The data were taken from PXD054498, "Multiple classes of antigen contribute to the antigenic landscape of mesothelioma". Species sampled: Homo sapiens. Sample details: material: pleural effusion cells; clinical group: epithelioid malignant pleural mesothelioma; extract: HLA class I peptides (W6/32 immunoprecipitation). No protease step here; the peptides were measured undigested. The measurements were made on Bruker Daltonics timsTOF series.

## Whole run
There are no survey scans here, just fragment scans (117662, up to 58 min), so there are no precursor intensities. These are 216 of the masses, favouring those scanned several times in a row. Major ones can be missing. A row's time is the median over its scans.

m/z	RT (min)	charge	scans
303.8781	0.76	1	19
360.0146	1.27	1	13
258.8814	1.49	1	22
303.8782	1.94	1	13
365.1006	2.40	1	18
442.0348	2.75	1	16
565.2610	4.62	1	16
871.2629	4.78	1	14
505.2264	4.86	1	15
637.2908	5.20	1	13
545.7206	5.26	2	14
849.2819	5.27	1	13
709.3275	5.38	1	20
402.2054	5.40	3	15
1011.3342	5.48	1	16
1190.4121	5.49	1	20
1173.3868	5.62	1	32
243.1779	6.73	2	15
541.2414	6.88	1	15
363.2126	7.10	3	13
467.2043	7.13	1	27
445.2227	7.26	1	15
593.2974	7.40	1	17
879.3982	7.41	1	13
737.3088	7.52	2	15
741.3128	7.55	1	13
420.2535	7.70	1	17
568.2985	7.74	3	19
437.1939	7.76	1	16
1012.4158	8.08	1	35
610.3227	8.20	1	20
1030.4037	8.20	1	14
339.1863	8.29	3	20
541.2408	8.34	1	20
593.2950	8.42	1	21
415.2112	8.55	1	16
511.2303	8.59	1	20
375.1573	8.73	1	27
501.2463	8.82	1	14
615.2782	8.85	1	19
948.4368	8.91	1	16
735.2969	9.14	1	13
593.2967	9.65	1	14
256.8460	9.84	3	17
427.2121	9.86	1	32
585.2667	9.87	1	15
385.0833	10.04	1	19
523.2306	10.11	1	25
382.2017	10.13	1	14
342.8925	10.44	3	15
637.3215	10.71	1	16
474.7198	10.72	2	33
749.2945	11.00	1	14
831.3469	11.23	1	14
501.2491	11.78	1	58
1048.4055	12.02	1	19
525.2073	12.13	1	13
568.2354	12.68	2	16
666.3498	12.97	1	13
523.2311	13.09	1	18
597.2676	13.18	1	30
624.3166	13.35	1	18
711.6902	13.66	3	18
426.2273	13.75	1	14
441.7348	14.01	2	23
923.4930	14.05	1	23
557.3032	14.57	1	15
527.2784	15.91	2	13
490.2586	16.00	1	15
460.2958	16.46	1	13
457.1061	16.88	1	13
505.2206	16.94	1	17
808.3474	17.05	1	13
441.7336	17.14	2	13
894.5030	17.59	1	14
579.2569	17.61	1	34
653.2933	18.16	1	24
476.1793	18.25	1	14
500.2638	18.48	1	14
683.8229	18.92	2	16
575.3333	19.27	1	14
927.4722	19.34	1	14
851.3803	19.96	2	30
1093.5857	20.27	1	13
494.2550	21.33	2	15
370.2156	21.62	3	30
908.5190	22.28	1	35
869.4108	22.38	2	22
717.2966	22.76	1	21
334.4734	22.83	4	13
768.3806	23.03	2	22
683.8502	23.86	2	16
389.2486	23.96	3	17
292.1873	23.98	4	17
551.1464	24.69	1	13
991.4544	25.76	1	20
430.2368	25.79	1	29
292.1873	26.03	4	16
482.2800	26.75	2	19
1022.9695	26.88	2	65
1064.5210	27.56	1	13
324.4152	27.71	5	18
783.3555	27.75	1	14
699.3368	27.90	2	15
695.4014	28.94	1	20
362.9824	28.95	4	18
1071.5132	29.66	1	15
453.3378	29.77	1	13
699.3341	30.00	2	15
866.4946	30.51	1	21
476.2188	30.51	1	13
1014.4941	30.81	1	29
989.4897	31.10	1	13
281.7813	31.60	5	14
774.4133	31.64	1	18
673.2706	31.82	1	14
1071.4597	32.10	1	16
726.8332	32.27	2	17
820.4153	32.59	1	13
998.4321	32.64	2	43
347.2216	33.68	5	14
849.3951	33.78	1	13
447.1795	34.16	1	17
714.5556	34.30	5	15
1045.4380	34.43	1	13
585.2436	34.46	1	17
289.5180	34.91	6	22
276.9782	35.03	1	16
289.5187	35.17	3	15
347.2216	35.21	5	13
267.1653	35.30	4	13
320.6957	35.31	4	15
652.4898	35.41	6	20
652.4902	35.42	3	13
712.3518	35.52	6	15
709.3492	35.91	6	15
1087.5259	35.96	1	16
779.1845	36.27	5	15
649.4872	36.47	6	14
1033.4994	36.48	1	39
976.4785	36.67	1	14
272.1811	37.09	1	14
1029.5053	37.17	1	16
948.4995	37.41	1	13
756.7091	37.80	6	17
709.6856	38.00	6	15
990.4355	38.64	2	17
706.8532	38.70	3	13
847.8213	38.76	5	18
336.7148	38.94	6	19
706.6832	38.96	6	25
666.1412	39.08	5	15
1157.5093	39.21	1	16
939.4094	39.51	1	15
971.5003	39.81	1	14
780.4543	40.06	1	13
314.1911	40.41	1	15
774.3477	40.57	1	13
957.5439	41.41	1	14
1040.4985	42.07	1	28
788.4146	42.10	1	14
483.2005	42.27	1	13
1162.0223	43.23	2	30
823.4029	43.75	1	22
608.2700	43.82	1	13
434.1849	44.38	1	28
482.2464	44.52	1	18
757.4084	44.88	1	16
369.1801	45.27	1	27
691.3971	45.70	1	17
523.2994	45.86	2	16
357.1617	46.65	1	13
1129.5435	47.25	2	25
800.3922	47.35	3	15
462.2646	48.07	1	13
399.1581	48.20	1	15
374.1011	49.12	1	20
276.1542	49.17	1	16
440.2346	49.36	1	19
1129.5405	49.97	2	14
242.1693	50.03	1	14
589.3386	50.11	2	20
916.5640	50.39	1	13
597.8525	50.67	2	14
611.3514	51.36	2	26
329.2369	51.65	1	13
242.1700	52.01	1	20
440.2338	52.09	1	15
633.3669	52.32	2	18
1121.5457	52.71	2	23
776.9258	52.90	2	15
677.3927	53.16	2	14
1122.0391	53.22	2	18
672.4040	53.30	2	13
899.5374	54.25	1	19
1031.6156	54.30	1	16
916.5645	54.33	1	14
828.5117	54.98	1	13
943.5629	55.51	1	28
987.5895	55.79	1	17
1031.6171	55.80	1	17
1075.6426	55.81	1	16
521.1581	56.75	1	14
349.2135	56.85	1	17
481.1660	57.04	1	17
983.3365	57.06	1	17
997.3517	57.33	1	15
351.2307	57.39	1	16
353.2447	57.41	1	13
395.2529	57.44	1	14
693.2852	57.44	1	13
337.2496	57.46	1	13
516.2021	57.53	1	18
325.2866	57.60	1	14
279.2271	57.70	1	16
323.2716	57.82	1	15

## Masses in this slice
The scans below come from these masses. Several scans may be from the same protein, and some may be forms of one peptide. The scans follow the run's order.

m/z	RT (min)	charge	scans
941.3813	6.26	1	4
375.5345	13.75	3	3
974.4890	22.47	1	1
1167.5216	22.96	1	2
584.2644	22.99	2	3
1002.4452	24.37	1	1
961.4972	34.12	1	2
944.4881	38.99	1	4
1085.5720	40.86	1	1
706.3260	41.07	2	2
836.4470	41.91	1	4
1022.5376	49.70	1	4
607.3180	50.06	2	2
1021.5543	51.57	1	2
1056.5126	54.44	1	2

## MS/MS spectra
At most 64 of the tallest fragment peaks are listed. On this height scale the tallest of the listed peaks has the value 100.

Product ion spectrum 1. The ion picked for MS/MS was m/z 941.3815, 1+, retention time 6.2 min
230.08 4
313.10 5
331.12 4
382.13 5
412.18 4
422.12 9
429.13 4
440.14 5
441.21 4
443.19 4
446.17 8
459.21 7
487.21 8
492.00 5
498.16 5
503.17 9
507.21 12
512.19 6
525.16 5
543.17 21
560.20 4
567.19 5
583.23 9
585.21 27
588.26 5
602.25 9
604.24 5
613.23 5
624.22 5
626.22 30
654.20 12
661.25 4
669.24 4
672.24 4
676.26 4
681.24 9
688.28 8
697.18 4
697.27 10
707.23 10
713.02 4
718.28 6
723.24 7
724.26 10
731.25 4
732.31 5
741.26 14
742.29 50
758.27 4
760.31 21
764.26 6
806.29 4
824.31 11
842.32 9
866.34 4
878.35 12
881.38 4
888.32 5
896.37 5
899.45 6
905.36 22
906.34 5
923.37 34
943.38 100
Interpreted peaks:
230.08 → int GDG
331.12 → int TDN
412.18 → b4-H2O
487.21 → b5
512.19 → y5
585.21 → b6-NH3
602.25 → b6
626.22 → y6
723.24 → y7-H2O
724.26 → y7-NH3
732.31 → a8
741.26 → y7
742.29 → b8-H2O
760.31 → b8
824.31 → y8-H2O
842.32 → y8
923.37 → prec-H2O
Interpretation: VTDNGDGTY [secure, 99%]
Source protein: Filamin-C (FLNC, Q14315)

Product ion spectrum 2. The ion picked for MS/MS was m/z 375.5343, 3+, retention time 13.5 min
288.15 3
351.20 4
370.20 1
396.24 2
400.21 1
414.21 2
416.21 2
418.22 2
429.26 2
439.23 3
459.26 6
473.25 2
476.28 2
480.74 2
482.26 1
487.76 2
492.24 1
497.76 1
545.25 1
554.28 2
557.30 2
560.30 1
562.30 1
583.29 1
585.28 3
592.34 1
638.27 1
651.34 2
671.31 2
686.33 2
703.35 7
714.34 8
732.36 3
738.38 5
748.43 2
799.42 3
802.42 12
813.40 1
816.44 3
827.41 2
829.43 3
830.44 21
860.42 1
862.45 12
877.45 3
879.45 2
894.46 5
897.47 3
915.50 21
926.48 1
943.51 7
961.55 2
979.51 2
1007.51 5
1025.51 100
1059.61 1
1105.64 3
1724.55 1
Interpreted peaks:
351.20 → b6++
439.23 → y7-NH3++
562.30 → y4-H2O
651.34 → y5
738.38 → y6
813.40 → b7-NH3
877.45 → y7-NH3
894.46 → y7
926.48 → b8-NH3
943.51 → b8
1007.51 → y8-H2O
1025.51 → y8
Interpretation: VMRSARELY [secure, 99%]
Source protein: Immediate early response gene 2 protein (IER2, Q9BTL4)

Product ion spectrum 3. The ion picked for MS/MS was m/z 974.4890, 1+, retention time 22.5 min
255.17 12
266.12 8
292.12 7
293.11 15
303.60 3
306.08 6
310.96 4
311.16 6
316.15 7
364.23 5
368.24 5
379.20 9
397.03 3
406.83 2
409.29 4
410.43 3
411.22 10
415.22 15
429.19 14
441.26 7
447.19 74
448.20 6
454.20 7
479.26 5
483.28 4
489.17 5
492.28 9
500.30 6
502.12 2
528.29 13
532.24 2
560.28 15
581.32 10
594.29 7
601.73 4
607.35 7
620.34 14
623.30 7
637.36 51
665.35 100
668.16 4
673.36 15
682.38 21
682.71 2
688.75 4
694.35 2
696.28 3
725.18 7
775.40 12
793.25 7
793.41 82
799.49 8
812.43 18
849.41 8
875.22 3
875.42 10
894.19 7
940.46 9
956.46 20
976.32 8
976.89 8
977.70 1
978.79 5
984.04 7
Interpreted peaks:
266.12 → int HQ
316.15 → int SDL
364.23 → int LLH
415.22 → b4
429.19 → y3-H2O
447.19 → y3
479.26 → int DLLH
492.28 → int LLHQ
500.30 → a5
528.29 → b5
560.28 → y4
637.36 → a6
665.35 → b6
673.36 → y5
775.40 → b7-H2O
793.41 → b7
875.42 → y7
956.46 → prec-H2O
Interpretation: VSDLLHQY [secure, 99%]
Source protein: Proteasome subunit beta type-8 (PSMB8, P28062)

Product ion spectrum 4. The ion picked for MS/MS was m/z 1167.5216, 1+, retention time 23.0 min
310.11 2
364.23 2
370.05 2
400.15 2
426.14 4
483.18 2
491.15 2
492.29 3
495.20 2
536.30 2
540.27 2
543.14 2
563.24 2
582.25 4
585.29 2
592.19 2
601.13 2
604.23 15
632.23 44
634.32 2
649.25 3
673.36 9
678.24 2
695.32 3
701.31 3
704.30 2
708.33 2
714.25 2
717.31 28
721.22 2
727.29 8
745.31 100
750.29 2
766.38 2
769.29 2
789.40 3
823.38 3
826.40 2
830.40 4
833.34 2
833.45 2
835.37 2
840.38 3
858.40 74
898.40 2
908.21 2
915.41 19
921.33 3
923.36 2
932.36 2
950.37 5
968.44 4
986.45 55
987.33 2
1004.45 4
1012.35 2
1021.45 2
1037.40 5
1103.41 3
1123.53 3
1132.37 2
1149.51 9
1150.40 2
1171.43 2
Interpreted peaks:
364.23 → int HII
536.30 → y5
604.23 → a5
632.23 → b5
673.36 → y6
717.31 → a6
727.29 → b6-H2O
745.31 → b6
830.40 → a7
840.38 → b7-H2O
858.40 → b7
915.41 → b8
968.44 → b9-H2O
986.45 → b9
1004.45 → y9
1149.51 → prec-H2O
Interpretation: YSEDHIIGAY [secure, 99%]
Source protein: Interferon-induced protein 44 (IFI44, Q8TCB0)

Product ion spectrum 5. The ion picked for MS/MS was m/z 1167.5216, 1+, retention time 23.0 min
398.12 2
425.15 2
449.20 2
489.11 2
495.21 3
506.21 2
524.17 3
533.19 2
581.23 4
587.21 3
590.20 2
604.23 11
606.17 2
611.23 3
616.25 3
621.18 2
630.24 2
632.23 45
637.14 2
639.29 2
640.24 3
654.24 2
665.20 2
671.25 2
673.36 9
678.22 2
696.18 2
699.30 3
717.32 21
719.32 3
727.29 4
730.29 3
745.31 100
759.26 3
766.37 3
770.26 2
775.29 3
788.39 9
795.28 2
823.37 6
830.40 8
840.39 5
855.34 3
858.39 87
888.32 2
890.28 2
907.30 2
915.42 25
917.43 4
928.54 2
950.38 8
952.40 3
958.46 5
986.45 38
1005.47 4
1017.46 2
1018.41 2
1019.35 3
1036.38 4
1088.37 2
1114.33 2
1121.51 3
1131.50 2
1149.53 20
The same precursor as scan 4 and at about the same time. Recurring here: scan 4's b5, b6, b7, b8, b9 and y6.
Interpreted peaks:
495.21 → int EDHI
604.23 → a5
632.23 → b5
673.36 → y6
717.32 → a6
727.29 → b6-H2O
745.31 → b6
788.39 → y7
830.40 → a7
858.39 → b7
915.42 → b8
917.43 → y8
958.46 → a9
986.45 → b9
Interpretation: YSEDHIIGAY [secure, 99%]
Source protein: Interferon-induced protein 44 (IFI44, Q8TCB0)

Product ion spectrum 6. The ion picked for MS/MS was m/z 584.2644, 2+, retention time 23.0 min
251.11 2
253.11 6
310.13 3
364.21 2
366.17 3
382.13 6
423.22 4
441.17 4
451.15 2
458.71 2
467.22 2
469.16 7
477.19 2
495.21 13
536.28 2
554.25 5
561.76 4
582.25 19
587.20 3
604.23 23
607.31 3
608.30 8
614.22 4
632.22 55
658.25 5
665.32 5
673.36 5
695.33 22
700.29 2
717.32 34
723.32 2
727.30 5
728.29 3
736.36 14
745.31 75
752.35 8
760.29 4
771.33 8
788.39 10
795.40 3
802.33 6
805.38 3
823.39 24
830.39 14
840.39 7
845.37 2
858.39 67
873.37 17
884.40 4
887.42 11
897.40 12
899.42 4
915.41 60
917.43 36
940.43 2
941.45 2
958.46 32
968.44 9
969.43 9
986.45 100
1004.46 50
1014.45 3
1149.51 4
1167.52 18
The same neutral mass as scan 4, in a different charge state and at about the same time. Recurring here: that scan's b5, b6, b7, b8, b9, y6 and y9.
Interpreted peaks:
251.11 → b2
366.17 → int DHI
382.13 → int EDH
423.22 → y4
469.16 → int SEDH
604.23 → a5
614.22 → b5-H2O
632.22 → b5
673.36 → y6
717.32 → a6
727.30 → b6-H2O
728.29 → b6-H2O M+1
745.31 → b6
788.39 → y7
830.39 → a7
840.39 → b7-H2O
858.39 → b7
887.42 → a8
897.40 → b8-H2O
899.42 → y8-H2O
915.41 → b8
917.43 → y8
958.46 → a9
968.44 → b9-H2O
969.43 → b9-H2O M+1
986.45 → b9
1004.46 → y9
1167.52 → prec
Interpretation: YSEDHIIGAY [secure, 99%]
Source protein: Interferon-induced protein 44 (IFI44, Q8TCB0)

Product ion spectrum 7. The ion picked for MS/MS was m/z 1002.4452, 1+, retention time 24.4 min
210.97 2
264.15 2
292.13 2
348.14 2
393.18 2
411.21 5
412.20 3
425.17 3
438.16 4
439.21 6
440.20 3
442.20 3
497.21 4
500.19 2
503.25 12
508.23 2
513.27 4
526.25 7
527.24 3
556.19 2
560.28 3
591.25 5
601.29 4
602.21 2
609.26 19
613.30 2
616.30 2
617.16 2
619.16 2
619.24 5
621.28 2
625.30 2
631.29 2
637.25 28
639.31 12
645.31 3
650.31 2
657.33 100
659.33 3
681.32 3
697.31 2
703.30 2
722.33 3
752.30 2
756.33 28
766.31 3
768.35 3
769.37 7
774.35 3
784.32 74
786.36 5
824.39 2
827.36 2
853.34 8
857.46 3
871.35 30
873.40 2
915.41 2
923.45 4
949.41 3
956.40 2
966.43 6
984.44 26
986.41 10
Interpreted peaks:
292.13 → int PGH
439.21 → int PGHF
500.19 → b5
503.25 → y4
560.28 → y5
609.26 → a6
619.24 → b6-H2O
637.25 → b6
639.31 → y6-H2O
657.33 → y6
756.33 → a7
766.31 → b7-H2O
768.35 → y7-H2O
784.32 → b7
786.36 → y7
853.34 → b8-H2O
871.35 → b8
915.41 → y8
984.44 → prec-H2O
Interpretation: SEEPGHFSL [secure, 99%]
Source protein: Basement membrane-specific heparan sulfate proteoglycan core protein (HSPG2, P98160)

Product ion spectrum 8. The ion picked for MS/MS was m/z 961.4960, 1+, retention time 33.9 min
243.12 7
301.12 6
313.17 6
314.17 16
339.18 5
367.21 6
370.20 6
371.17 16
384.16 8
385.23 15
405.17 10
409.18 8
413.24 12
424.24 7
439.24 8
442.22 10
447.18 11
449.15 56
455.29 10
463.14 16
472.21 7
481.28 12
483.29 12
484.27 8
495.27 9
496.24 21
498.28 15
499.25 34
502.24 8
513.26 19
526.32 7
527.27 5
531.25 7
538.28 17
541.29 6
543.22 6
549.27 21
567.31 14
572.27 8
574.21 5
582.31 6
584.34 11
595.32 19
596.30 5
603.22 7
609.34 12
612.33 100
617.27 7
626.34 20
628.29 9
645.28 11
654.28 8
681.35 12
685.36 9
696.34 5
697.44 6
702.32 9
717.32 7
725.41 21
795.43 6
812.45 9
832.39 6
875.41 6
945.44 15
Interpreted peaks:
314.17 → b3
370.20 → int AVQA
413.24 → b4
531.25 → y5-H2O
541.29 → b5
549.27 → y5
584.34 → a6
612.33 → b6
725.41 → b7
812.45 → b8
Interpretation: IEAVQAISM [secure, 99%]
Source protein: Heterogeneous nuclear ribonucleoprotein M (HNRNPM, P52272) (or a close relative)

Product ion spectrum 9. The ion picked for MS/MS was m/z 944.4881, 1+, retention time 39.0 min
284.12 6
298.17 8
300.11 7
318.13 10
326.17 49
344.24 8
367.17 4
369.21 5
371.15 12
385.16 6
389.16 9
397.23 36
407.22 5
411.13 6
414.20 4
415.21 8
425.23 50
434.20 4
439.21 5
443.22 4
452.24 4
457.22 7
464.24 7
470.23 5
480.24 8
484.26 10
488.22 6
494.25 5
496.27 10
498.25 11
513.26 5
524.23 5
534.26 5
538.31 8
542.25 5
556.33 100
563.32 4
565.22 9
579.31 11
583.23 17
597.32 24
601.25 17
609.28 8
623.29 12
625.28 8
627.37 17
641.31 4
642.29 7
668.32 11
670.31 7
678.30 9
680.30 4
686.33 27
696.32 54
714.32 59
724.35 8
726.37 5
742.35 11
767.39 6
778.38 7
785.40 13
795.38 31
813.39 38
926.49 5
Interpreted peaks:
284.12 → int APD
318.13 → b3
326.17 → int PDL
371.15 → b4-H2O
385.16 → int TAPD
389.16 → b4
425.23 → int PDLV
556.33 → y5
583.23 → b6-H2O
601.25 → b6
627.37 → y6
686.33 → a7
696.32 → b7-H2O
714.32 → b7
785.40 → a8
795.38 → b8-H2O
813.39 → b8
926.49 → prec-H2O
Interpretation: SETAPDLVL [secure, 99%]
Source protein: Lysyl oxidase homolog 2 (LOXL2, Q9Y4K0)

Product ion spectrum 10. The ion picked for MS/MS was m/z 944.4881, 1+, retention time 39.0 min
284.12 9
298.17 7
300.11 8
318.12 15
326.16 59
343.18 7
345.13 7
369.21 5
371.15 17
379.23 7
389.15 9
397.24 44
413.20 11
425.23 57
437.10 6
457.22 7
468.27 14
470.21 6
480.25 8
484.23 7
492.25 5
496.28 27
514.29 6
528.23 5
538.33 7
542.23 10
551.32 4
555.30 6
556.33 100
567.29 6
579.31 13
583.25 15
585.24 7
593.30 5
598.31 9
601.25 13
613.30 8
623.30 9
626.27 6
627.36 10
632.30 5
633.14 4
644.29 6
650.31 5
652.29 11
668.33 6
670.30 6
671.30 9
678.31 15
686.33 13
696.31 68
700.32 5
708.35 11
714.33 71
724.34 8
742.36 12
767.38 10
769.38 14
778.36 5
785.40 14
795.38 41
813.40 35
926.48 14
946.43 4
Same precursor as scan 9 and at about the same time. Recurring here: that scan's b3, b4, b6, b7, b8, y5 and y6.
Interpreted peaks:
284.12 → int APD
318.12 → b3
371.15 → b4-H2O
389.15 → b4
425.23 → int PDLV
538.33 → y5-H2O
556.33 → y5
583.25 → b6-H2O
601.25 → b6
627.36 → y6
686.33 → a7
696.31 → b7-H2O
714.33 → b7
785.40 → a8
795.38 → b8-H2O
813.40 → b8
926.48 → prec-H2O
Interpretation: SETAPDLVL [secure, 99%]
Source protein: Lysyl oxidase homolog 2 (LOXL2, Q9Y4K0)

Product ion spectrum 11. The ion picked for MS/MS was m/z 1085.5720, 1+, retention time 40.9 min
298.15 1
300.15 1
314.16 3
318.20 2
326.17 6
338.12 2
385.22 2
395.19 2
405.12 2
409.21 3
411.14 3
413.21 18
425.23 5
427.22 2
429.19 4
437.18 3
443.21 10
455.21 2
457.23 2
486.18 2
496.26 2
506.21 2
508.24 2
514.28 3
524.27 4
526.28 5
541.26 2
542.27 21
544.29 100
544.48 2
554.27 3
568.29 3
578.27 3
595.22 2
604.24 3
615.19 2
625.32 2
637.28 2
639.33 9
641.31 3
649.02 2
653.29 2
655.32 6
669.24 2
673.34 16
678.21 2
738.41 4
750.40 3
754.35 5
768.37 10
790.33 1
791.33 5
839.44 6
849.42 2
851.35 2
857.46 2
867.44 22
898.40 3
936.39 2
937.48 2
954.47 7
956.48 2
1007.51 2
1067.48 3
Interpreted peaks:
300.15 → b3
318.20 → y3
326.17 → int PEV
443.21 → int EALE
455.21 → int EPEV
514.28 → a5
524.27 → b5-H2O
526.28 → y5-H2O
542.27 → b5
544.29 → y5
639.33 → b6
655.32 → y6-H2O
673.34 → y6
768.37 → b7
839.44 → y8-H2O
849.42 → b8-H2O
857.46 → y8
867.44 → b8
954.47 → b9
Interpretation: VEALEPEVSL [secure, 99%]
Source protein: Immediate early response gene 2 protein (IER2, Q9BTL4)

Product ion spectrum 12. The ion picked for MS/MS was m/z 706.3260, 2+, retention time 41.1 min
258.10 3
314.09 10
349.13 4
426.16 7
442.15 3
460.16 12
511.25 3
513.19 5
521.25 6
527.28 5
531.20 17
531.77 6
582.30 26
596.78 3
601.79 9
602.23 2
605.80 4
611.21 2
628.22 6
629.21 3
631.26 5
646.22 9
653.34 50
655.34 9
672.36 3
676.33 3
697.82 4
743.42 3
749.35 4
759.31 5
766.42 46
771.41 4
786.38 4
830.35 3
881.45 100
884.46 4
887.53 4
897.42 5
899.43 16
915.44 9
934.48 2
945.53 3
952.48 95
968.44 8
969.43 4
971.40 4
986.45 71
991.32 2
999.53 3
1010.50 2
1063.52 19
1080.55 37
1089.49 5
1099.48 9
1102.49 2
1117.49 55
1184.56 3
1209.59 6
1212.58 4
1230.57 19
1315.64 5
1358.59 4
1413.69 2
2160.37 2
Interpreted peaks:
258.10 → int EQ
314.09 → b3-H2O
442.15 → b4-H2O
460.16 → b4
513.19 → b5-H2O
531.20 → b5
531.77 → y9-H2O++
582.30 → y4
596.78 → y10-NH3++
628.22 → b6-H2O
629.21 → b6-NH3
646.22 → b6
653.34 → y5
697.82 → prec-NH3++
759.31 → b7
766.42 → y6
830.35 → b8
881.45 → y7
934.48 → y8-H2O
952.48 → y8
968.44 → b9-H2O
969.43 → b9-NH3
986.45 → b9
1063.52 → y9-NH3
1080.55 → y9
1089.49 → a10
1099.48 → b10-H2O
1117.49 → b10
1209.59 → y10
1230.57 → b11
Interpretation: DSEQADIARMLY [secure, 99%]
Source protein: Zinc finger MYND domain-containing protein 11 (ZMYND11, Q15326)

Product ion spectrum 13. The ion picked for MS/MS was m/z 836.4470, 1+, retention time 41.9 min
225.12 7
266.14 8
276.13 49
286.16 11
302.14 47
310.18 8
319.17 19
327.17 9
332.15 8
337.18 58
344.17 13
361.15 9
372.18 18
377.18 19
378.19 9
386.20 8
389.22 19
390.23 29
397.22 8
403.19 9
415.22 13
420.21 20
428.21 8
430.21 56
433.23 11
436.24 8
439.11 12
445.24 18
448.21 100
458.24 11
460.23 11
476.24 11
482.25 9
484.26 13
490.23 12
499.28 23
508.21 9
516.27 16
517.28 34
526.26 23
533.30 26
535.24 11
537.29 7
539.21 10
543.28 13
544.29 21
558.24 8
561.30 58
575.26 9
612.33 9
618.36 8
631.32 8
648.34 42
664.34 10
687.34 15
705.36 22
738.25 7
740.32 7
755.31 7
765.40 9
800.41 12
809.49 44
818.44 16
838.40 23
Interpreted peaks:
377.18 → int TFQ
386.20 → int QISG
389.22 → int FQI
430.21 → b4-H2O
448.21 → b4
476.24 → int FQIS
499.28 → y5-H2O
517.28 → y5
533.30 → a5
543.28 → b5-H2O
544.29 → b5-NH3
561.30 → b5
631.32 → b6-NH3
648.34 → b6
664.34 → y6
687.34 → b7-H2O
705.36 → b7
765.40 → y7
818.44 → prec-H2O
Interpretation: ATFQISGL [secure, 99%]
Source protein: Fibronectin type III domain-containing protein 3B (FNDC3B, Q53EP0)

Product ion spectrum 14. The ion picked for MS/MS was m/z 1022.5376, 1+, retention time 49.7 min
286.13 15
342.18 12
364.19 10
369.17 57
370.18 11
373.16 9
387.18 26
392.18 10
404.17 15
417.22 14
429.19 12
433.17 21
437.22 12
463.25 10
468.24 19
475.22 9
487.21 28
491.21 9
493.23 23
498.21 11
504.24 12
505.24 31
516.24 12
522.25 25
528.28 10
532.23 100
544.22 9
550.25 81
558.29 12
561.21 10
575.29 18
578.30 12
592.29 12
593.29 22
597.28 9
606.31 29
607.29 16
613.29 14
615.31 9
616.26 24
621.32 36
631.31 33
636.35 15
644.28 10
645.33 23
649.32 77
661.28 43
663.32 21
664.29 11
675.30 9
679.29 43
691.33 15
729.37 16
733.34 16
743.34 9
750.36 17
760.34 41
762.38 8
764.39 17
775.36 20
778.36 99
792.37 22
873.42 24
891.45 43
Interpreted peaks:
286.13 → b3
364.19 → int VTY
369.17 → b4-H2O
370.18 → b4-H2O M+1
387.18 → b4
392.18 → int YVE
463.25 → int VTYV
493.23 → int EVTY
522.25 → a5
532.23 → b5-H2O
550.25 → b5
621.32 → a6
631.31 → b6-H2O
636.35 → y5
649.32 → b6
750.36 → a7
760.34 → b7-H2O
778.36 → b7
873.42 → b8-H2O
891.45 → b8
Interpretation: GEVTYVELL [secure, 99%]
Source protein: Heterogeneous nuclear ribonucleoprotein M (HNRNPM, P52272)

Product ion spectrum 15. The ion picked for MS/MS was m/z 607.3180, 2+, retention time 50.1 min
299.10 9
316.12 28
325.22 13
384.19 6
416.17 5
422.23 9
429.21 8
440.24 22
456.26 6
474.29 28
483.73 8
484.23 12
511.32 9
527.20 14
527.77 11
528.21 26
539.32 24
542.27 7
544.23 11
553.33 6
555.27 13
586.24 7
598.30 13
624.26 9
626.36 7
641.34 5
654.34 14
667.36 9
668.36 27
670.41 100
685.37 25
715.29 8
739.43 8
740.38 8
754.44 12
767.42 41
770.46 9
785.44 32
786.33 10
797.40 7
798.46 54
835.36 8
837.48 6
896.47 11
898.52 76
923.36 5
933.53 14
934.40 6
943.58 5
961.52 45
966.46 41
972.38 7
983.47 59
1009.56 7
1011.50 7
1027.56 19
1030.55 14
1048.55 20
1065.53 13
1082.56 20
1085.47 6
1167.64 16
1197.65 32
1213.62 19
Interpreted peaks:
316.12 → b2
325.22 → int PVK
429.21 → b3
440.24 → int DPVK
474.29 → y4
483.73 → b8-NH3++
539.32 → int PVKDV
544.23 → b4
670.41 → y6
767.42 → y7-H2O
785.44 → y7
898.52 → y8
966.46 → b8-NH3
983.47 → b8
1009.56 → y9-H2O
1027.56 → y9
1065.53 → b9-NH3
1082.56 → b9
1213.62 → prec
Interpretation: WELDPVKDVL [secure, 99%]
Source protein: Interferon-induced protein 44 (IFI44, Q8TCB0)

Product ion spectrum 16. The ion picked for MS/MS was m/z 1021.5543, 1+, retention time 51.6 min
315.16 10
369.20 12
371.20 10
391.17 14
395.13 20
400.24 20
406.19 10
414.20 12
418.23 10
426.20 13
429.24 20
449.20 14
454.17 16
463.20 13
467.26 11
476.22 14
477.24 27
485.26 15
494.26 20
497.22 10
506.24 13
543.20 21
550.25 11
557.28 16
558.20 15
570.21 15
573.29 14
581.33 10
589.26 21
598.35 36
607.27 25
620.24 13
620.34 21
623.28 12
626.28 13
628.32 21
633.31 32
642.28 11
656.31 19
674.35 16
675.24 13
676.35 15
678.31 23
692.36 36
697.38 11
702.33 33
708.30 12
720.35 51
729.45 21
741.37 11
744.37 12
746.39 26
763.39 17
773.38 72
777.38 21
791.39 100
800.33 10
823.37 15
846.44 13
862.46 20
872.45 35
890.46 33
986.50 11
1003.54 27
Interpreted peaks:
315.16 → int LGSG
406.19 → b3
463.20 → b4
550.25 → b5
589.26 → b6-H2O
598.35 → y7-H2O
607.27 → b6
692.36 → a7
702.33 → b7-H2O
720.35 → b7
729.45 → y8
763.39 → a8
773.38 → b8-H2O
791.39 → b8
862.46 → a9
872.45 → b9-H2O
890.46 → b9
1003.54 → prec-H2O
Interpretation: YELGSGLAVL [secure, 99%]
Source protein: Basement membrane-specific heparan sulfate proteoglycan core protein (HSPG2, P98160)

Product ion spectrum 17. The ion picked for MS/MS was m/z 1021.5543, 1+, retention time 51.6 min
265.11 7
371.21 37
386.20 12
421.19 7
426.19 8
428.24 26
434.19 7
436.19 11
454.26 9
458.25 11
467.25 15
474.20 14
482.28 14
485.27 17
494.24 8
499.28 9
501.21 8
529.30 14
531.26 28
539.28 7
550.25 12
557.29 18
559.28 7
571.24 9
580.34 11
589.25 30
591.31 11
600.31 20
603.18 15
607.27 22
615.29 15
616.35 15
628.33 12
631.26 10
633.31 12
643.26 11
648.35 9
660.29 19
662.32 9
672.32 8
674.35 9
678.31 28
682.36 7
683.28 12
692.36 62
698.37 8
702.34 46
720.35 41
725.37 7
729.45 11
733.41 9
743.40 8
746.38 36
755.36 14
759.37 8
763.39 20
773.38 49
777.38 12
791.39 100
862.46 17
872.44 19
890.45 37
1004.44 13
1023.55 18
Same precursor as scan 16 and at about the same time. Shared peaks include scan 16's b5, b6, b7, b8, b9 and y8.
Interpreted peaks:
550.25 → b5
589.25 → b6-H2O
607.27 → b6
616.35 → y7
692.36 → a7
702.34 → b7-H2O
720.35 → b7
729.45 → y8
763.39 → a8
773.38 → b8-H2O
791.39 → b8
862.46 → a9
872.44 → b9-H2O
890.45 → b9
Interpretation: YELGSGLAVL [secure, 99%]
Source protein: Basement membrane-specific heparan sulfate proteoglycan core protein (HSPG2, P98160)

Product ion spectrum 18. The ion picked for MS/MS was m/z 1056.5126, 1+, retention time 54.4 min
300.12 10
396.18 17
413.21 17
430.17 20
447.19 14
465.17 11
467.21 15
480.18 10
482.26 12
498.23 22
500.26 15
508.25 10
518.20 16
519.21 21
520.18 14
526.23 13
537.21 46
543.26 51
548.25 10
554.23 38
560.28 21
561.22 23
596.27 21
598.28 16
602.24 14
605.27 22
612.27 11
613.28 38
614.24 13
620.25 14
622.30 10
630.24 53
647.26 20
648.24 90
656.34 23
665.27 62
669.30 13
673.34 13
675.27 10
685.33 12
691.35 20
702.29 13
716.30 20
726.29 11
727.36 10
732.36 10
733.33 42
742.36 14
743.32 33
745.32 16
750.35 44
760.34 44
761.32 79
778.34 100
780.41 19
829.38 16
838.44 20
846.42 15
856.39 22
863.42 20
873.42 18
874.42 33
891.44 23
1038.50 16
Interpreted peaks:
300.12 → int NGQ
413.21 → int NGQL
447.19 → int FNGQ
480.18 → b4
519.21 → b5-H2O
520.18 → b5-NH3
537.21 → b5
647.26 → b6-H2O
648.24 → b6-NH3
665.27 → b6
691.35 → y6
750.35 → a7
760.34 → b7-H2O
761.32 → b7-NH3
778.34 → b7
838.44 → y7
873.42 → b8-H2O
874.42 → b8-NH3
891.44 → b8
1038.50 → prec-H2O
Interpretation: SMFNGQLLF [secure, 99%]
Source protein: Heterogeneous nuclear ribonucleoprotein M (HNRNPM, P52272)

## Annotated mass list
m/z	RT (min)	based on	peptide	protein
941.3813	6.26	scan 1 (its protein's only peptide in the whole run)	VTDNGDGTY	FLNC (rests on one peptide)
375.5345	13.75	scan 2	VMRSARELY	IER2
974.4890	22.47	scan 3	VSDLLHQY	PSMB8
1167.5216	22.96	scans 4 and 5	YSEDHIIGAY	IFI44
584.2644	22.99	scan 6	YSEDHIIGAY	IFI44
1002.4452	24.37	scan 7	SEEPGHFSL	HSPG2
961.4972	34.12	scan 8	IEAVQAISM	HNRNPM (or a close relative)
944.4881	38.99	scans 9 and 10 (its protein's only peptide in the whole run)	SETAPDLVL	LOXL2 (rests on one peptide)
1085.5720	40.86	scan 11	VEALEPEVSL	IER2
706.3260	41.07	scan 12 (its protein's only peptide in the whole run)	DSEQADIARMLY	ZMYND11 (rests on one peptide)
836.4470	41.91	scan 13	ATFQISGL	FNDC3B
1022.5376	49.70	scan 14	GEVTYVELL	HNRNPM
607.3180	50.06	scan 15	WELDPVKDVL	IFI44
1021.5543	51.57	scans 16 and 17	YELGSGLAVL	HSPG2
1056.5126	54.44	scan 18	SMFNGQLLF	HNRNPM

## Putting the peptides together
- Scans 2 and 11: 2 peptides of Immediate early response gene 2 protein (IER2, Q9BTL4). These scans cover residues 39-47 and 52-61 of its 223 residues.
- Scans 4, 5, 6 and 15: 2 peptides of Interferon-induced protein 44 (IFI44, Q8TCB0). These scans cover residues 55-64 and 396-405 of its 444 residues.
- Scans 7, 16 and 17: 2 peptides of Basement membrane-specific heparan sulfate proteoglycan core protein (HSPG2, P98160). These scans cover residues 947-955 and 3993-4002 of its 4391 residues.
- Scans 8, 14 and 18: 3 peptides of Heterogeneous nuclear ribonucleoprotein M (HNRNPM, P52272). These scans cover residues 96-104 and 255-270 of its 730 residues. 1 of the peptides could also come from a close relative.